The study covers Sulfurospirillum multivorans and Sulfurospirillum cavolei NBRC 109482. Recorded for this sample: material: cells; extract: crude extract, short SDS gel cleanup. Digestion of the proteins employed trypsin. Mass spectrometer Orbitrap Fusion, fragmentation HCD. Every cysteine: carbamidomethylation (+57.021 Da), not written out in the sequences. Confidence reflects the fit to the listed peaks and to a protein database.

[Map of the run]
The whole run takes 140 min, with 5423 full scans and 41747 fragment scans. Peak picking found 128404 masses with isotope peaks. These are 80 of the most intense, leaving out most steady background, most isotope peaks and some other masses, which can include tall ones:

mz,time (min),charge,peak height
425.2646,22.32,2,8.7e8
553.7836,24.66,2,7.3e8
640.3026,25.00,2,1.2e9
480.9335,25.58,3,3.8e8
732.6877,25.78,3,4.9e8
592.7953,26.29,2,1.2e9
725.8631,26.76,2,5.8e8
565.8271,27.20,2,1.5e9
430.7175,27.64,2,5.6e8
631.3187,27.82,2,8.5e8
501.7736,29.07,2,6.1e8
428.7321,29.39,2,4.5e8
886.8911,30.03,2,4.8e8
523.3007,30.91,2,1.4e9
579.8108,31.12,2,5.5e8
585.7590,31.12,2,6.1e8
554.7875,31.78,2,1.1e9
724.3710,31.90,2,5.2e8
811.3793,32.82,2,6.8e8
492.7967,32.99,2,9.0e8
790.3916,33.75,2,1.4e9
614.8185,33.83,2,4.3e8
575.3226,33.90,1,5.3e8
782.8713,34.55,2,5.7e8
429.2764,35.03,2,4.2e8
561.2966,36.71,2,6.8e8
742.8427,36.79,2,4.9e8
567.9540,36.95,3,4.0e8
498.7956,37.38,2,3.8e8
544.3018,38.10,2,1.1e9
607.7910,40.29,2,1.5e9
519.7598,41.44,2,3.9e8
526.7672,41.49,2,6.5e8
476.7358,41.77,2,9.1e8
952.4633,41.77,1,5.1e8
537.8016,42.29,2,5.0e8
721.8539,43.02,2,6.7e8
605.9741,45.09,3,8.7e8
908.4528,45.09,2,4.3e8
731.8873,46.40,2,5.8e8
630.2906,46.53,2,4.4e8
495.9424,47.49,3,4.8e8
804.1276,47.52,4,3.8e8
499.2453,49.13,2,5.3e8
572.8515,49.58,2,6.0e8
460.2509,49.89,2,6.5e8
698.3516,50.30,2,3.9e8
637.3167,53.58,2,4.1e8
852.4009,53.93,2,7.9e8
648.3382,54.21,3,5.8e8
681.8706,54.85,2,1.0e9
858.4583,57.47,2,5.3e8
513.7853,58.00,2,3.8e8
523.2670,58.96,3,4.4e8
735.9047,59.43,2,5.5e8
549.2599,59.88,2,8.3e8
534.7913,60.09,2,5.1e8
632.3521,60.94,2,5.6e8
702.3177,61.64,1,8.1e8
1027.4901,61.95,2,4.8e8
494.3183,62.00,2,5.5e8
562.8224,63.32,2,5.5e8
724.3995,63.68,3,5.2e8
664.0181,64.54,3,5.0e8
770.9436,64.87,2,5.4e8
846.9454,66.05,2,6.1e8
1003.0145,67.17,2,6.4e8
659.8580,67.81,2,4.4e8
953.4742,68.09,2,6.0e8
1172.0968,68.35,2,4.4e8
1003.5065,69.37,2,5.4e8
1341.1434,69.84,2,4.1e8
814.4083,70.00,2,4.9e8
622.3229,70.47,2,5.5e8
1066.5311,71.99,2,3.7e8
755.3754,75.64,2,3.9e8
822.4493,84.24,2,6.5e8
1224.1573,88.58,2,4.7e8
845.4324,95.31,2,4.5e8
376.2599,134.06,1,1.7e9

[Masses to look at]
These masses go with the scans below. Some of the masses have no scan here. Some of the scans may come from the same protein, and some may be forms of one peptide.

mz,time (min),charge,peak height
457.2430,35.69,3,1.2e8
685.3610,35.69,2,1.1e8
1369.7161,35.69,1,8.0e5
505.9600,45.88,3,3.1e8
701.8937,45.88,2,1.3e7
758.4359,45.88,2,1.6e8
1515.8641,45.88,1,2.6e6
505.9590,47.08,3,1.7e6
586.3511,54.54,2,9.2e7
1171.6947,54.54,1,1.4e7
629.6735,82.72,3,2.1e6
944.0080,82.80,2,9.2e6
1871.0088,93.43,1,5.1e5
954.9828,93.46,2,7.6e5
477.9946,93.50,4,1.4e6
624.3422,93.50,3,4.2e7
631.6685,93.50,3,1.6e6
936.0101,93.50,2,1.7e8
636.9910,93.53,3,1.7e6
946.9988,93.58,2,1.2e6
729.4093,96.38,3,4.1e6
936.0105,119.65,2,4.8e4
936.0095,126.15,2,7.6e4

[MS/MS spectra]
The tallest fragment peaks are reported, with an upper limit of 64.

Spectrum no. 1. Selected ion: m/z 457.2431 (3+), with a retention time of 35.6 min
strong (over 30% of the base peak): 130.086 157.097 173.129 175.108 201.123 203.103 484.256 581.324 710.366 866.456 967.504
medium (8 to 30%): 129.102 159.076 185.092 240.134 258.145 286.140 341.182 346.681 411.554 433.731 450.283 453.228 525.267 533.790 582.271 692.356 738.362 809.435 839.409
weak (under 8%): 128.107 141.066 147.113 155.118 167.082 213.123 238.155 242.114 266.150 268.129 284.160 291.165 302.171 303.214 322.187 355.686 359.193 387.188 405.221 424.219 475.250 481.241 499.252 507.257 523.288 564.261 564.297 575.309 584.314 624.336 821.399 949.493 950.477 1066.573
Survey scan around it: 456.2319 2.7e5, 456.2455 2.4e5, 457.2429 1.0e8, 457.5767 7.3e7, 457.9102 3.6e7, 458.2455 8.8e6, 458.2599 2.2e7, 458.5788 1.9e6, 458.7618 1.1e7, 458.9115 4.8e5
What each peak is:
y1-H2O: 129.102
y1-NH3: 130.086
internal TG-H2O: 141.066
y1: 147.113
internal GV: 157.097
internal TG: 159.076
internal TV-CO: 173.129
a2: 175.108
b2-H2O: 185.092
internal TV: 201.123
b2: 203.103
internal VTG-H2O: 240.134
internal VTG: 258.145
internal TTV-H2O: 284.160
b3-H2O: 286.140
y4++: 291.165
internal TTV: 302.171
y2: 303.214
y5-H2O++: 346.681
y5++: 355.686
internal TVTG: 359.193
internal TGVE: 387.188
y6++: 405.221
y7++: 433.731
y3: 450.283
y8-H2O++: 475.250
y8++: 484.256
y9++: 533.790
internal EMFR: 564.261
y4-NH3: 564.297
y10-H2O++: 575.309
y4: 581.324
y10++: 584.314
y5-H2O: 692.356
y5: 710.366
y6: 809.435
y7: 866.456
y8-H2O: 949.493
y8-NH3: 950.477
y8: 967.504
y9: 1066.573
Proposed peptide: TTTVTGVEMFRK
Certainty: 0.99

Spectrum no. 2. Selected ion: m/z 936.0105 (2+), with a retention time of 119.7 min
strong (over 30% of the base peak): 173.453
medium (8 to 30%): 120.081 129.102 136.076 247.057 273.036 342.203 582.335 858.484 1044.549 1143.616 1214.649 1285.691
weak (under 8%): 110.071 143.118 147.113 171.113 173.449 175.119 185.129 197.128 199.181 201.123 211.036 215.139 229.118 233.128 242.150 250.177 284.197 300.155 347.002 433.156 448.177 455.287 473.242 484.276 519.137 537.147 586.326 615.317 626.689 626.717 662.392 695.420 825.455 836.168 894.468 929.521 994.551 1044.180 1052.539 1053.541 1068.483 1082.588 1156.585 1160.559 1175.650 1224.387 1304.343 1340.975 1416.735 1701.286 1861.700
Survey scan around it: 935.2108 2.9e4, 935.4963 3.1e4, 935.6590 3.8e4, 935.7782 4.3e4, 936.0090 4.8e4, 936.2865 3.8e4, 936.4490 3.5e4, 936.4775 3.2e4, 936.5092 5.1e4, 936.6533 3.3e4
What each peak is:
Imm-Y: 136.076
y1: 175.119
a2: 199.181
internal AAV: 242.150
b3: 342.203
b4: 455.287
internal LDLM: 473.242
y5: 582.335
b5: 586.326
y6: 695.420
y7: 858.484
y8: 929.521
y9: 1044.549
y10: 1143.616
y11: 1214.649
y12: 1285.691
y13: 1416.735
Proposed peptide: ILDLMAAVDAYIPNPVR
Certainty: 0.98

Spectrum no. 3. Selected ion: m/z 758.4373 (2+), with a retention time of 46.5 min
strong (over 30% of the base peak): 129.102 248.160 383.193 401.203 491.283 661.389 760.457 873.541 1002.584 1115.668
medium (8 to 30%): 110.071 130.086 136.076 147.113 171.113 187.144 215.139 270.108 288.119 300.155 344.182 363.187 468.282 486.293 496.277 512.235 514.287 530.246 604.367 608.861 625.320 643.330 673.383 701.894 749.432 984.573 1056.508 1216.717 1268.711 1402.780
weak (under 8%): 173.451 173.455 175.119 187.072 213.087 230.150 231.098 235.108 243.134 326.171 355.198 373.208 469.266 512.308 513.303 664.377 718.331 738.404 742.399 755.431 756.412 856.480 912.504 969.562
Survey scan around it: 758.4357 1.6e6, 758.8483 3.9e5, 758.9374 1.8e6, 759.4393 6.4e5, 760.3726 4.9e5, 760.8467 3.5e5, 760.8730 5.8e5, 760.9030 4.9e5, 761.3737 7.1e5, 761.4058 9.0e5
What each peak is:
y1-H2O: 129.102
y1-NH3: 130.086
y1: 147.113
b2: 171.113
internal GE: 187.072
internal TI-CO: 187.144
internal ET-H2O: 213.087
internal TI: 215.139
y2-H2O: 230.150
internal ET: 231.098
internal IE: 243.134
y2: 248.160
internal GET-H2O: 270.108
internal GET: 288.119
b3: 300.155
internal ETI-H2O: 326.171
internal ETI: 344.182
y3: 363.187
a4: 373.208
b4-H2O: 383.193
b4: 401.203
a5: 486.293
y4: 491.283
b5-H2O: 496.277
b5: 514.287
y5: 604.367
y11++: 608.861
b6-H2O: 625.320
b6: 643.330
y6: 661.389
y12-H2O++: 664.377
y12++: 673.383
y13++: 701.894
b7-H2O: 738.404
precursor-H2O++: 749.432
b7: 756.412
y7: 760.457
y8: 873.541
b9: 912.504
y9-H2O: 984.573
y9: 1002.584
y10: 1115.668
y11: 1216.717
b12: 1268.711
y13: 1402.780
Proposed peptide: IGETIEIVGIKDTK
Certainty: 0.99

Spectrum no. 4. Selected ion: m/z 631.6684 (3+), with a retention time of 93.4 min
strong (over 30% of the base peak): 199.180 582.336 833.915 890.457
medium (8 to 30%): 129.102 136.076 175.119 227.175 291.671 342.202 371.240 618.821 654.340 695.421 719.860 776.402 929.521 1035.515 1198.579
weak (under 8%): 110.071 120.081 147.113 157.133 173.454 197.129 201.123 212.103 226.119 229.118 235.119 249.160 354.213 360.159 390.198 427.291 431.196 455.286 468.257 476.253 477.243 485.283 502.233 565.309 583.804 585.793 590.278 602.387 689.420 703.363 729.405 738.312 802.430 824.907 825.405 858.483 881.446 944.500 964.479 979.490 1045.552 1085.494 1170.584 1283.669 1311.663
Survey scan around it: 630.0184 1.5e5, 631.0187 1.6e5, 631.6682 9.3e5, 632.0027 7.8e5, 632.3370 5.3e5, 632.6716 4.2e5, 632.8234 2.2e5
Compared with scan 2, the neutral mass is about 21.98 Da heavier. The peaks in common include that scan's b3, b4, y1, y5, y6, y7 and y8.
What each peak is:
Imm-Y: 136.076
y1: 175.119
internal PV: 197.129
a2: 199.180
internal LD-CO: 201.123
internal PN: 212.103
b2: 227.175
internal LD: 229.118
y5++: 291.671
b3: 342.202
y3-NH3: 354.213
internal DLM: 360.159
y3: 371.240
a4: 427.291
internal DLMA: 431.196
b4: 455.286
y4-NH3: 468.257
y4: 485.283
y5-NH3: 565.309
y5: 582.336
y11++: 618.821
y12++: 654.340
y6: 695.421
y13++: 719.860
y14++: 776.402
y15-H2O++: 824.907
y15-NH3++: 825.405
y15++: 833.915
y7: 858.483
y16-H2O++: 881.446
y16++: 890.457
y8: 929.521
b9: 964.479
b10: 1035.515
a11: 1170.584
b11: 1198.579
a12: 1283.669
b12: 1311.663
Proposed peptide: ILDLMAAVDAYIPNPVR with a sodium ion in place of a proton (+21.982 Da); the site is not settled
Certainty: 0.90

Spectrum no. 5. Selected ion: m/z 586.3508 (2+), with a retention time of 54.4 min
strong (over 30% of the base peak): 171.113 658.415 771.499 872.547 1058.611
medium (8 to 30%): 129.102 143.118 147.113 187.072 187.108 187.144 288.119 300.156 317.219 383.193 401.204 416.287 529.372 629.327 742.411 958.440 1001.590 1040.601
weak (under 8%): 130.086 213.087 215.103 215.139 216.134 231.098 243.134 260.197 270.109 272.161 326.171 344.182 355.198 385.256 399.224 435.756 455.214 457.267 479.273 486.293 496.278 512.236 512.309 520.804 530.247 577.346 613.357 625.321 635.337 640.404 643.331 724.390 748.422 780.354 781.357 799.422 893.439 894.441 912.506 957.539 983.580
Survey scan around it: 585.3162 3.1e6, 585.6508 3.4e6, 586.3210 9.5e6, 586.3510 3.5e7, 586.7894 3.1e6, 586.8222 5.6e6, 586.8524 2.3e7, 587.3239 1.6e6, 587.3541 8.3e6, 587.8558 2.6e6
Against scan 3, the neutral mass is about 344.17 Da lighter. Recurring here: that scan's b2, b3, b4, b6, b9 and y1. Moved by the same mass: that scan's y5 to 260.197 (y2 here), y6 to 317.219 (y3 here), y7 to 416.287 (y4 here), y8 to 529.372 (y5 here), y9 to 658.415 (y6 here).
What each peak is:
y1-H2O: 129.102
y1-NH3: 130.086
a2: 143.118
y1: 147.113
b2: 171.113
internal GE: 187.072
internal TI-CO: 187.144
internal ET-H2O: 213.087
internal TI: 215.139
internal ET: 231.098
internal IE: 243.134
y2: 260.197
internal GET-H2O: 270.109
a3: 272.161
internal GET: 288.119
b3: 300.156
y3: 317.219
internal ETI-H2O: 326.171
internal ETI: 344.182
b4-H2O: 383.193
internal EIVG: 399.224
b4: 401.204
y4: 416.287
internal TIEI: 457.267
b5-H2O: 496.278
y10-H2O++: 520.804
y5: 529.372
precursor-H2O++: 577.346
b6-H2O: 625.321
y6-H2O: 640.404
b6: 643.331
y6: 658.415
y7: 771.499
y8: 872.547
b9: 912.506
y9-H2O: 983.580
y9: 1001.590
y10-H2O: 1040.601
y10: 1058.611
Proposed peptide: IGETIEIVGIK
Certainty: 0.99

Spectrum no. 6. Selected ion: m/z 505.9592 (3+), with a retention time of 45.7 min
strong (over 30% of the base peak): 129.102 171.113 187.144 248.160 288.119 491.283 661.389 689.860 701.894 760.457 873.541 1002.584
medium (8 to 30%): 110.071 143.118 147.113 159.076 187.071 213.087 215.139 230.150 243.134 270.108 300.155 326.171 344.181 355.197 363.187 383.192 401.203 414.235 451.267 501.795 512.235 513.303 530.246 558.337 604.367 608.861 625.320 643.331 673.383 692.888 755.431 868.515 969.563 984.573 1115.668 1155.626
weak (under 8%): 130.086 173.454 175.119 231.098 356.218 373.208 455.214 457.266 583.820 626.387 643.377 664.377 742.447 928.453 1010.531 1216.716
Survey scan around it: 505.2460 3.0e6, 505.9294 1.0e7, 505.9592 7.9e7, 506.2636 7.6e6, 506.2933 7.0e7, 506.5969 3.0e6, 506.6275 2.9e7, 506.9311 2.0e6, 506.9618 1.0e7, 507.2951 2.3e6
The same neutral mass as scan 3, in a different charge state. The peaks in common include that scan's y7, y8, y9, y10, y11, y11++, y12++ and y13++.
What each peak is:
y1-H2O: 129.102
y1-NH3: 130.086
a2: 143.118
y1: 147.113
internal GE-CO: 159.076
b2: 171.113
internal GE: 187.071
internal TI-CO: 187.144
internal ET-H2O: 213.087
internal TI: 215.139
y2-H2O: 230.150
internal ET: 231.098
internal IE: 243.134
y2: 248.160
internal GET-H2O: 270.108
internal GET: 288.119
b3: 300.155
internal ETI-H2O: 326.171
internal ETI: 344.181
internal IEI: 356.218
y3: 363.187
a4: 373.208
b4-H2O: 383.192
b4: 401.203
internal GIKD: 414.235
internal TIEI: 457.266
y4: 491.283
y9++: 501.795
y10++: 558.337
y5: 604.367
y11++: 608.861
b6-H2O: 625.320
b6: 643.331
y6-H2O: 643.377
y6: 661.389
y12-H2O++: 664.377
y12++: 673.383
y13-H2O++: 692.888
y13++: 701.894
y7-H2O: 742.447
y7: 760.457
y8: 873.541
y9-H2O: 984.573
y9: 1002.584
y10: 1115.668
y11: 1216.716
Proposed peptide: IGETIEIVGIKDTK
Certainty: 0.99

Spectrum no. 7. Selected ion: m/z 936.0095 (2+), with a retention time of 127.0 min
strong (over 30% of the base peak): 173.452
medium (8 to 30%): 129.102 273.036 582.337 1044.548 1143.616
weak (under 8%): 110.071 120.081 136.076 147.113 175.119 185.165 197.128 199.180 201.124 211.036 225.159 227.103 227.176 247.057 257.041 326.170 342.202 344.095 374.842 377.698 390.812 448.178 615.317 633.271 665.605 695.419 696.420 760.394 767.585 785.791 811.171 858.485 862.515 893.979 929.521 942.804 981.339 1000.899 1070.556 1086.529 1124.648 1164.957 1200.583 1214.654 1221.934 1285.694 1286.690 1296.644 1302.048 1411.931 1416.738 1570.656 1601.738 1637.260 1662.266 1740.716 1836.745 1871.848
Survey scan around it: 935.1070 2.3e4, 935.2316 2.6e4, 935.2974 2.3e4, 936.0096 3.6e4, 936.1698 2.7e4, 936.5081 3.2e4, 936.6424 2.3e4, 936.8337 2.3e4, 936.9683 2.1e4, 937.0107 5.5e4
Same precursor as scan 2, but 7 min later. Shared peaks include scan 2's y6, y7, y8, y9, y10, y11, y12 and y13.
What each peak is:
Imm-Y: 136.076
y1: 175.119
a2: 199.180
b2: 227.176
b3: 342.202
y5: 582.337
y6: 695.419
y7: 858.485
y8: 929.521
y9: 1044.548
y10: 1143.616
y11: 1214.654
y12: 1285.694
y12 isotope: 1286.690
y13: 1416.738
Proposed peptide: ILDLMAAVDAYIPNPVR
Certainty: 0.99

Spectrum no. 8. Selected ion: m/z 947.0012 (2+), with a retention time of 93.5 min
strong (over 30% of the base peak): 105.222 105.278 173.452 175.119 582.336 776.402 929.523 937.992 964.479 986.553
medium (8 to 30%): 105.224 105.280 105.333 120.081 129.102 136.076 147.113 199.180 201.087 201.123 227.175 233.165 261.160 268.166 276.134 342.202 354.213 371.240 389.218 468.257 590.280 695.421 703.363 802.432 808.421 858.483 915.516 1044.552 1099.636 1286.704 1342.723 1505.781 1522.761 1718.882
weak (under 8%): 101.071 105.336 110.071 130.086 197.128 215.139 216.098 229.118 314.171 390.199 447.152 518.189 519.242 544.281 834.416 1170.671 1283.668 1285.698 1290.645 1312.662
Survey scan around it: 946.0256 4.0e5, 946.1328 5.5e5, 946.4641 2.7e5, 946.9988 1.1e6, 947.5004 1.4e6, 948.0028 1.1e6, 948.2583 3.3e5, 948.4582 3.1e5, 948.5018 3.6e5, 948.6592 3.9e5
Same neutral mass and time as scan 4, whose b3, b9, y3, y5, y6, y7, y8 and y14++ are here too. So it is probably the same peptide, though this scan can't settle it alone.
What each peak is: nothing assigned
Proposed peptide: no peptide assigned

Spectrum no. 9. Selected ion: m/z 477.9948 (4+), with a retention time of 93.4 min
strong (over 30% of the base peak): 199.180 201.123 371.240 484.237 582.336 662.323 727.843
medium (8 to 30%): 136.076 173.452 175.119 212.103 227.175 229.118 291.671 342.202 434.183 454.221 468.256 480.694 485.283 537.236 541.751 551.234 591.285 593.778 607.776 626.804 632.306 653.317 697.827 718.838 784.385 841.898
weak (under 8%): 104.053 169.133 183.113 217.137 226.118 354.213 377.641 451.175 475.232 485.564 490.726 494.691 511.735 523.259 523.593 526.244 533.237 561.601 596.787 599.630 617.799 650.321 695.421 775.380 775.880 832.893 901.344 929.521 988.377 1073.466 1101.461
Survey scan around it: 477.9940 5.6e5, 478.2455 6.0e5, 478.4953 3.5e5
Against scan 2, this peptide measures about 37.94 Da heavier. Shared peaks include scan 2's b3, y1, y5, y6 and y8.
What each peak is:
Imm-M: 104.053
Imm-Y: 136.076
y1: 175.119
a2: 199.180
internal LD-CO: 201.123
internal PN: 212.103
b2: 227.175
internal LD: 229.118
y5++: 291.671
b3: 342.202
y3-NH3: 354.213
y3: 371.240
y4-NH3: 468.256
y4: 485.283
y9-NH3++: 533.237
y9++: 541.751
y5: 582.336
y10++: 591.285
y11-H2O++: 617.799
y11++: 626.804
y12-H2O++: 653.317
y12++: 662.323
y6: 695.421
y13-H2O++: 718.838
y13++: 727.843
y14-H2O++: 775.380
y14-H2O++ isotope: 775.880
y14++: 784.385
y15-H2O++: 832.893
y15++: 841.898
y8: 929.521
Proposed peptide: ILDLMAAVDAYIPNPVR + a calcium ion in place of two protons (+37.947 Da) (site open)
Certainty: 0.90

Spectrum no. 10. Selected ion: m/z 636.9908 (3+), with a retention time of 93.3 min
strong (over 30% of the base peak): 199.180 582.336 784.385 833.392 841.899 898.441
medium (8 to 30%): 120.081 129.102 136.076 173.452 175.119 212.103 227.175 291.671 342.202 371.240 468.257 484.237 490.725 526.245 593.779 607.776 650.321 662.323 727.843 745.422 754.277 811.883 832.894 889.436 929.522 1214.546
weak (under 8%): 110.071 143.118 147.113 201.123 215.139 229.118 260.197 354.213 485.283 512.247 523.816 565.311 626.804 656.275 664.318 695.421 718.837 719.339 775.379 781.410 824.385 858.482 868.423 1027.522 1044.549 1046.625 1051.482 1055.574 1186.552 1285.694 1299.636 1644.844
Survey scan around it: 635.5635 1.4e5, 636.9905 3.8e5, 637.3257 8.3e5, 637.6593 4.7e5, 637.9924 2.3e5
Same neutral mass as scan 9, at another charge and at about the same time. Shared peaks include that scan's y5++, y6, y8, y11++, y12++, y13++, y14++ and y15++.
What each peak is:
Imm-Y: 136.076
y1: 175.119
a2: 199.180
internal LD-CO: 201.123
internal PN: 212.103
b2: 227.175
internal LD: 229.118
y5++: 291.671
b3: 342.202
y3-NH3: 354.213
y3: 371.240
y4-NH3: 468.257
y4: 485.283
y5-NH3: 565.311
y5: 582.336
y11++: 626.804
y12++: 662.323
y6: 695.421
y13-H2O++: 718.837
y13-H2O++ isotope: 719.339
y13++: 727.843
y14-H2O++: 775.379
y14++: 784.385
y15-H2O++: 832.894
y15-NH3++: 833.392
y15++: 841.899
y7: 858.482
y16-H2O++: 889.436
y16++: 898.441
y8: 929.522
b10: 1051.482
a11: 1186.552
b11: 1214.546
Proposed peptide: ILDLMAAVDAYIPNPVR with a calcium ion in place of two protons (+37.947 Da); the site is not settled
Certainty: 0.90

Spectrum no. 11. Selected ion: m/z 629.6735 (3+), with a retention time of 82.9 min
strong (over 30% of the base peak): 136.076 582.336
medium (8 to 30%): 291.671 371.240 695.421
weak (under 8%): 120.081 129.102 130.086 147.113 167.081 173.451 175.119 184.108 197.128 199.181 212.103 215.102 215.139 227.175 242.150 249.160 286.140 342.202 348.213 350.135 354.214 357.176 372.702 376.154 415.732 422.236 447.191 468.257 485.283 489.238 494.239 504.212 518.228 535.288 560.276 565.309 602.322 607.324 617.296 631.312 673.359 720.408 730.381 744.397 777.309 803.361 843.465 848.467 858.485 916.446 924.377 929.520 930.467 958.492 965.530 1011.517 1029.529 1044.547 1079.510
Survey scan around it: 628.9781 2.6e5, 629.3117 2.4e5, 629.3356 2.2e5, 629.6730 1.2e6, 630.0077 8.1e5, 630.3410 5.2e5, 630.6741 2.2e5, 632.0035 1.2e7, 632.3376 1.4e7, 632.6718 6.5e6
Relative to scan 2, this peptide measures about 15.99 Da heavier. Shared peaks include scan 2's b3, y1, y5, y6, y7, y8 and y9. Shifted by that mass: that scan's b5 to 602.322.
What each peak is:
Imm-Y: 136.076
y1: 175.119
internal PN-CO: 184.108
internal PV: 197.128
a2: 199.181
internal PN: 212.103
internal VD: 215.102
b2: 227.175
internal AAV: 242.150
internal AVD: 286.140
y5++: 291.671
b3: 342.202
y6++: 348.213
internal DAY: 350.135
y3-NH3: 354.214
internal AAVD: 357.176
y3: 371.240
internal DLM(ox): 376.154
internal DLM(ox)A: 447.191
y4-NH3: 468.257
y4: 485.283
internal LDLM(ox): 489.238
y5-NH3: 565.309
y5: 582.336
b5: 602.322
b6: 673.359
y6: 695.421
b7: 744.397
b8: 843.465
y7: 858.485
y8: 929.520
b9: 958.492
b10-CH4SO: 965.530
b10-H2O: 1011.517
b10: 1029.529
y9: 1044.547
Proposed peptide: ILDLM(ox)AAVDAYIPNPVR
Certainty: 0.99

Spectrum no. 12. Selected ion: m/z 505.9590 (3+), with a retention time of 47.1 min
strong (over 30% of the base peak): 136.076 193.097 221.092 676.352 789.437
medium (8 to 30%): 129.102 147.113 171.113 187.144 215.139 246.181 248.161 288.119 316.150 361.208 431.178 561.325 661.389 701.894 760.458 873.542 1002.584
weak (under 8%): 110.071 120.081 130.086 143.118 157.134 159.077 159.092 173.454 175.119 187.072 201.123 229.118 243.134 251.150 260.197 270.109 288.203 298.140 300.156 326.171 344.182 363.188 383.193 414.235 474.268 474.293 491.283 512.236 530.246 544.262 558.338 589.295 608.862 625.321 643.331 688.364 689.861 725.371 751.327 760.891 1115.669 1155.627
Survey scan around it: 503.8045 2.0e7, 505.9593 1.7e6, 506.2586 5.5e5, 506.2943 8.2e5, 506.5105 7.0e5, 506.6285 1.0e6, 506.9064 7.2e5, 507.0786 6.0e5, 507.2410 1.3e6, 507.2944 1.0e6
Same precursor as scan 6. The peaks in common include that scan's y6, y7, y8, y9, y10, y10++, y11++ and y13++.
What each peak is:
y1-H2O: 129.102
y1-NH3: 130.086
a2: 143.118
y1: 147.113
b2: 171.113
y2: 248.161
internal GET-H2O: 270.109
internal GET: 288.119
b3: 300.156
internal ETI-H2O: 326.171
internal ETI: 344.182
y3: 363.188
b4-H2O: 383.193
internal GIKD: 414.235
y4: 491.283
y10++: 558.338
y11++: 608.862
b6-H2O: 625.321
b6: 643.331
y6: 661.389
y13++: 701.894
y7: 760.458
y8: 873.542
y9: 1002.584
y10: 1115.669
Proposed peptide: IGETIEIVGIKDTK
Certainty: 0.99
Probably co-isolated: GYLDSIDVK, 2+, precursor 505.26. Ions: b2 221.092, y2 246.181, y3 361.208, y4 474.293, y5 561.325, y6 676.352, y7 789.437

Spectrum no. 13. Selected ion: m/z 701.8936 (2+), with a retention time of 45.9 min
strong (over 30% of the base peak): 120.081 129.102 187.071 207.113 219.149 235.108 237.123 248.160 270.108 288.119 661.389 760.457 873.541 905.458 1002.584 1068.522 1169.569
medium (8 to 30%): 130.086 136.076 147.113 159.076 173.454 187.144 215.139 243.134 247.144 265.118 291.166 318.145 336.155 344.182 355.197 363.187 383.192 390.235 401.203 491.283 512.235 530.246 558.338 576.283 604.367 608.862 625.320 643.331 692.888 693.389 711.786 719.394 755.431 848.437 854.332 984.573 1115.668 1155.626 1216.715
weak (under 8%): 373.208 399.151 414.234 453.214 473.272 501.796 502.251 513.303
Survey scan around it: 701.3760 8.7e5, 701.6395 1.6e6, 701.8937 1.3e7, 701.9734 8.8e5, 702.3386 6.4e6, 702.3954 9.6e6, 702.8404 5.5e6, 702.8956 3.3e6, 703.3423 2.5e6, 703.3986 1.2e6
Relative to scan 12, the neutral mass is about 113.08 Da lighter. Shared peaks include that scan's y4, y6, y7, y8, y9, y10, y10++ and y11++. Moved by the same mass: that scan's b3 to 187.071 (b2 here), b6 to 530.246 (b5 here).
What each peak is:
y1-H2O: 129.102
y1-NH3: 130.086
y1: 147.113
a2: 159.076
b2: 187.071
internal TI-CO: 187.144
internal TI: 215.139
internal IE: 243.134
y2: 248.160
b3-H2O: 270.108
b3: 288.119
internal ETI: 344.182
y3: 363.187
a4: 373.208
b4-H2O: 383.192
b4: 401.203
internal GIKD: 414.234
y4-H2O: 473.272
y4: 491.283
y9++: 501.796
a5: 502.251
b5-H2O: 512.235
b5: 530.246
y10++: 558.338
y5: 604.367
y11++: 608.862
b6-H2O: 625.320
b6: 643.331
y6: 661.389
precursor-H2O++: 692.888
precursor-H2O++ isotope: 693.389
y7: 760.457
y8: 873.541
y9-H2O: 984.573
y9: 1002.584
y10: 1115.668
b11: 1155.626
y11: 1216.715
Proposed peptide: GETIEIVGIKDTK
Certainty: 0.99

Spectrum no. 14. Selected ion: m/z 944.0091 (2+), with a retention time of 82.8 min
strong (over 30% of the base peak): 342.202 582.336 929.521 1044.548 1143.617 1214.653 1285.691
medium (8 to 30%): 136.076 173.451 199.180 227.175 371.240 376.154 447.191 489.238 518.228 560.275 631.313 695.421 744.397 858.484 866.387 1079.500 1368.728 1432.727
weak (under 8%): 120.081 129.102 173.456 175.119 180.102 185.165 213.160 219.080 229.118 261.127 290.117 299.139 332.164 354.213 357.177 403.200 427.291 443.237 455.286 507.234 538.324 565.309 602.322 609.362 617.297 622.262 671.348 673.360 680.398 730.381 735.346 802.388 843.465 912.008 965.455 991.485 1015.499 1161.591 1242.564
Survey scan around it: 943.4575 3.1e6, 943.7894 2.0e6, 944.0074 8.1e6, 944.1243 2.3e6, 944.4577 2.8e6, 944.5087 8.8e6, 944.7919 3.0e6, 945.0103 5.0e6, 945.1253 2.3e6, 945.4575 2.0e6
The same neutral mass as scan 11, in a different charge state and at about the same time. Recurring here: scan 11's b8, y1, y3, y5, y6, y7, y8 and y9.
What each peak is:
Imm-Y: 136.076
y1: 175.119
a2: 199.180
internal M(ox)A: 219.080
b2: 227.175
internal LD: 229.118
internal LM(ox): 261.127
internal M(ox)AA: 290.117
internal LM(ox)A: 332.164
b3: 342.202
y3-NH3: 354.213
internal AAVD: 357.177
y3: 371.240
internal DLM(ox): 376.154
internal LM(ox)AA: 403.200
a4: 427.291
internal DLM(ox)A: 447.191
b4: 455.286
internal LDLM(ox): 489.238
b5-CH4SO: 538.324
y5-NH3: 565.309
y5: 582.336
b5: 602.322
b6-CH4SO: 609.362
b6: 673.360
b7-CH4SO: 680.398
y6: 695.421
b7: 744.397
b8: 843.465
y7: 858.484
precursor-CH4SO++: 912.008
y8: 929.521
y9: 1044.548
y10: 1143.617
y11: 1214.653
y12: 1285.691
y13-CH4SO: 1368.728
y13: 1432.727
Proposed peptide: ILDLM(ox)AAVDAYIPNPVR
Certainty: 0.99

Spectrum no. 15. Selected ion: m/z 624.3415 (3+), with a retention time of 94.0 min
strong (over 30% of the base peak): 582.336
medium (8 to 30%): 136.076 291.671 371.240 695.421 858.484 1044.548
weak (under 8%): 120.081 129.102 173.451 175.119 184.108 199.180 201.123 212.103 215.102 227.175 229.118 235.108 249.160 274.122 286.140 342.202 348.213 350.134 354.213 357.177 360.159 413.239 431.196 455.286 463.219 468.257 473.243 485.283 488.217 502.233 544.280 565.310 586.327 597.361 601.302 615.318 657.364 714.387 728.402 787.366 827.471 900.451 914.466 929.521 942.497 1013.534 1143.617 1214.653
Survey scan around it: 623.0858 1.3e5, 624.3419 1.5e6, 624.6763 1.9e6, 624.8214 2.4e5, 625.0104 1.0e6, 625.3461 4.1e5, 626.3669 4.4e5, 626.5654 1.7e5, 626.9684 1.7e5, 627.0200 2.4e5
Same neutral mass as scan 7, at another charge, but 33 min earlier. Recurring here: that scan's y1, y5, y6, y7, y8, y9, y10 and y11.
What each peak is:
Imm-Y: 136.076
y1: 175.119
internal PN-CO: 184.108
a2: 199.180
internal LD-CO: 201.123
internal PN: 212.103
internal VD: 215.102
b2: 227.175
internal LD: 229.118
internal AY: 235.108
internal MAA: 274.122
internal AVD: 286.140
y5++: 291.671
b3: 342.202
y6++: 348.213
internal DAY: 350.134
y3-NH3: 354.213
internal AAVD: 357.177
internal DLM: 360.159
y3: 371.240
internal DLMA: 431.196
b4: 455.286
internal DAYI: 463.219
y4-NH3: 468.257
internal LDLM: 473.243
y4: 485.283
y5-NH3: 565.310
y5: 582.336
b5: 586.327
b6: 657.364
y6: 695.421
b7: 728.402
b8: 827.471
y7: 858.484
y8: 929.521
b9: 942.497
b10: 1013.534
y9: 1044.548
y10: 1143.617
y11: 1214.653
Proposed peptide: ILDLMAAVDAYIPNPVR
Certainty: 0.99

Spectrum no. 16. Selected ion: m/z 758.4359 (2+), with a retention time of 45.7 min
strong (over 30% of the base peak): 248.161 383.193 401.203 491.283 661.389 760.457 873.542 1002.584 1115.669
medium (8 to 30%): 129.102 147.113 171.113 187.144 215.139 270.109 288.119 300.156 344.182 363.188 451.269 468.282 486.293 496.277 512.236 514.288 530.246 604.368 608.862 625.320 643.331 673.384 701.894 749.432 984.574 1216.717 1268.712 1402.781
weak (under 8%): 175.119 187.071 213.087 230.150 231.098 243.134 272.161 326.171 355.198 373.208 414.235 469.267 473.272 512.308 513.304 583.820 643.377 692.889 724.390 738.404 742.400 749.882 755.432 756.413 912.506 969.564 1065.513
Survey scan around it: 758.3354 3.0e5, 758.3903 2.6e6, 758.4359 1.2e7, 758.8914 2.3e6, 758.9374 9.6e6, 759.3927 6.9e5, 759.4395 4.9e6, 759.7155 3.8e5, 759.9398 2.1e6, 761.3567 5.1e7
The same neutral mass as scan 6, at another charge and at about the same time. Recurring here: scan 6's y7, y8, y9, y10, y11, y11++, y12++ and y13++.
What each peak is:
y1-H2O: 129.102
y1: 147.113
b2: 171.113
internal GE: 187.071
internal TI-CO: 187.144
internal ET-H2O: 213.087
internal TI: 215.139
y2-H2O: 230.150
internal ET: 231.098
internal IE: 243.134
y2: 248.161
internal GET-H2O: 270.109
a3: 272.161
internal GET: 288.119
b3: 300.156
internal ETI-H2O: 326.171
internal ETI: 344.182
y3: 363.188
a4: 373.208
b4-H2O: 383.193
b4: 401.203
internal GIKD: 414.235
y4-H2O: 473.272
a5: 486.293
y4: 491.283
b5-H2O: 496.277
b5: 514.288
y5: 604.368
y11++: 608.862
b6-H2O: 625.320
b6: 643.331
y6-H2O: 643.377
y6: 661.389
y12++: 673.384
y13-H2O++: 692.889
y13++: 701.894
b7-H2O: 738.404
precursor-H2O++: 749.432
b7: 756.413
y7: 760.457
y8: 873.542
b9: 912.506
y9-H2O: 984.574
y9: 1002.584
y10: 1115.669
y11: 1216.717
b12: 1268.712
y13: 1402.781
Proposed peptide: IGETIEIVGIKDTK
Certainty: 0.99

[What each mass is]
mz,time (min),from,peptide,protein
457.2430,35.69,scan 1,TTTVTGVEMFRK,tuf
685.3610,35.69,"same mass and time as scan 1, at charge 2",TTTVTGVEMFRK,tuf
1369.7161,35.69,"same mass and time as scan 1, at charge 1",TTTVTGVEMFRK,tuf
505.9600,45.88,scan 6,IGETIEIVGIKDTK,tuf
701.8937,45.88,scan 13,GETIEIVGIKDTK,tuf
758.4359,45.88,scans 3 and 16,IGETIEIVGIKDTK,tuf
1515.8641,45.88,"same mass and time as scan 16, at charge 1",IGETIEIVGIKDTK,tuf
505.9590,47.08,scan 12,IGETIEIVGIKDTK,tuf
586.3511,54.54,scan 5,IGETIEIVGIK,tuf
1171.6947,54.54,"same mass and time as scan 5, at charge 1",IGETIEIVGIK,tuf
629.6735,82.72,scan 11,ILDLM(ox)AAVDAYIPNPVR,tuf
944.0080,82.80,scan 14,ILDLM(ox)AAVDAYIPNPVR,tuf
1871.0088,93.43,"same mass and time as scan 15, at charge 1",ILDLMAAVDAYIPNPVR,tuf
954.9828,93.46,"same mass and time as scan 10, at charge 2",ILDLMAAVDAYIPNPVR with a calcium ion in place of two protons (+37.947 Da); the site is not settled,tuf
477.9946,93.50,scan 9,ILDLMAAVDAYIPNPVR with a calcium ion in place of two protons (+37.947 Da) (unlocalised),tuf
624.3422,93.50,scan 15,ILDLMAAVDAYIPNPVR,tuf
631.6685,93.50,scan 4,"ILDLMAAVDAYIPNPVR plus a sodium ion in place of a proton (+21.982 Da), site not determined",tuf
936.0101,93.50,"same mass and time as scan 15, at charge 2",ILDLMAAVDAYIPNPVR,tuf
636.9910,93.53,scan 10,ILDLMAAVDAYIPNPVR + a calcium ion in place of two protons (+37.947 Da) (site open),tuf
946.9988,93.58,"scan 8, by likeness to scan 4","ILDLMAAVDAYIPNPVR, carrying a sodium ion in place of a proton (+21.982 Da) at an undetermined site",tuf
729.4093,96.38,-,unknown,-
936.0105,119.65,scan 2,ILDLMAAVDAYIPNPVR,tuf
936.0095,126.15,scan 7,ILDLMAAVDAYIPNPVR,tuf

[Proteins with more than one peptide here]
- Scans 1, 2, 3, 4, 5, 6, 7, 9, 10, 11, 12, 13, 14, 15 and 16: 5 peptides of Elongation factor Tu (tuf, A0AA86DX87). These scans cover residues 194-210 and 244-269 of its 399 residues.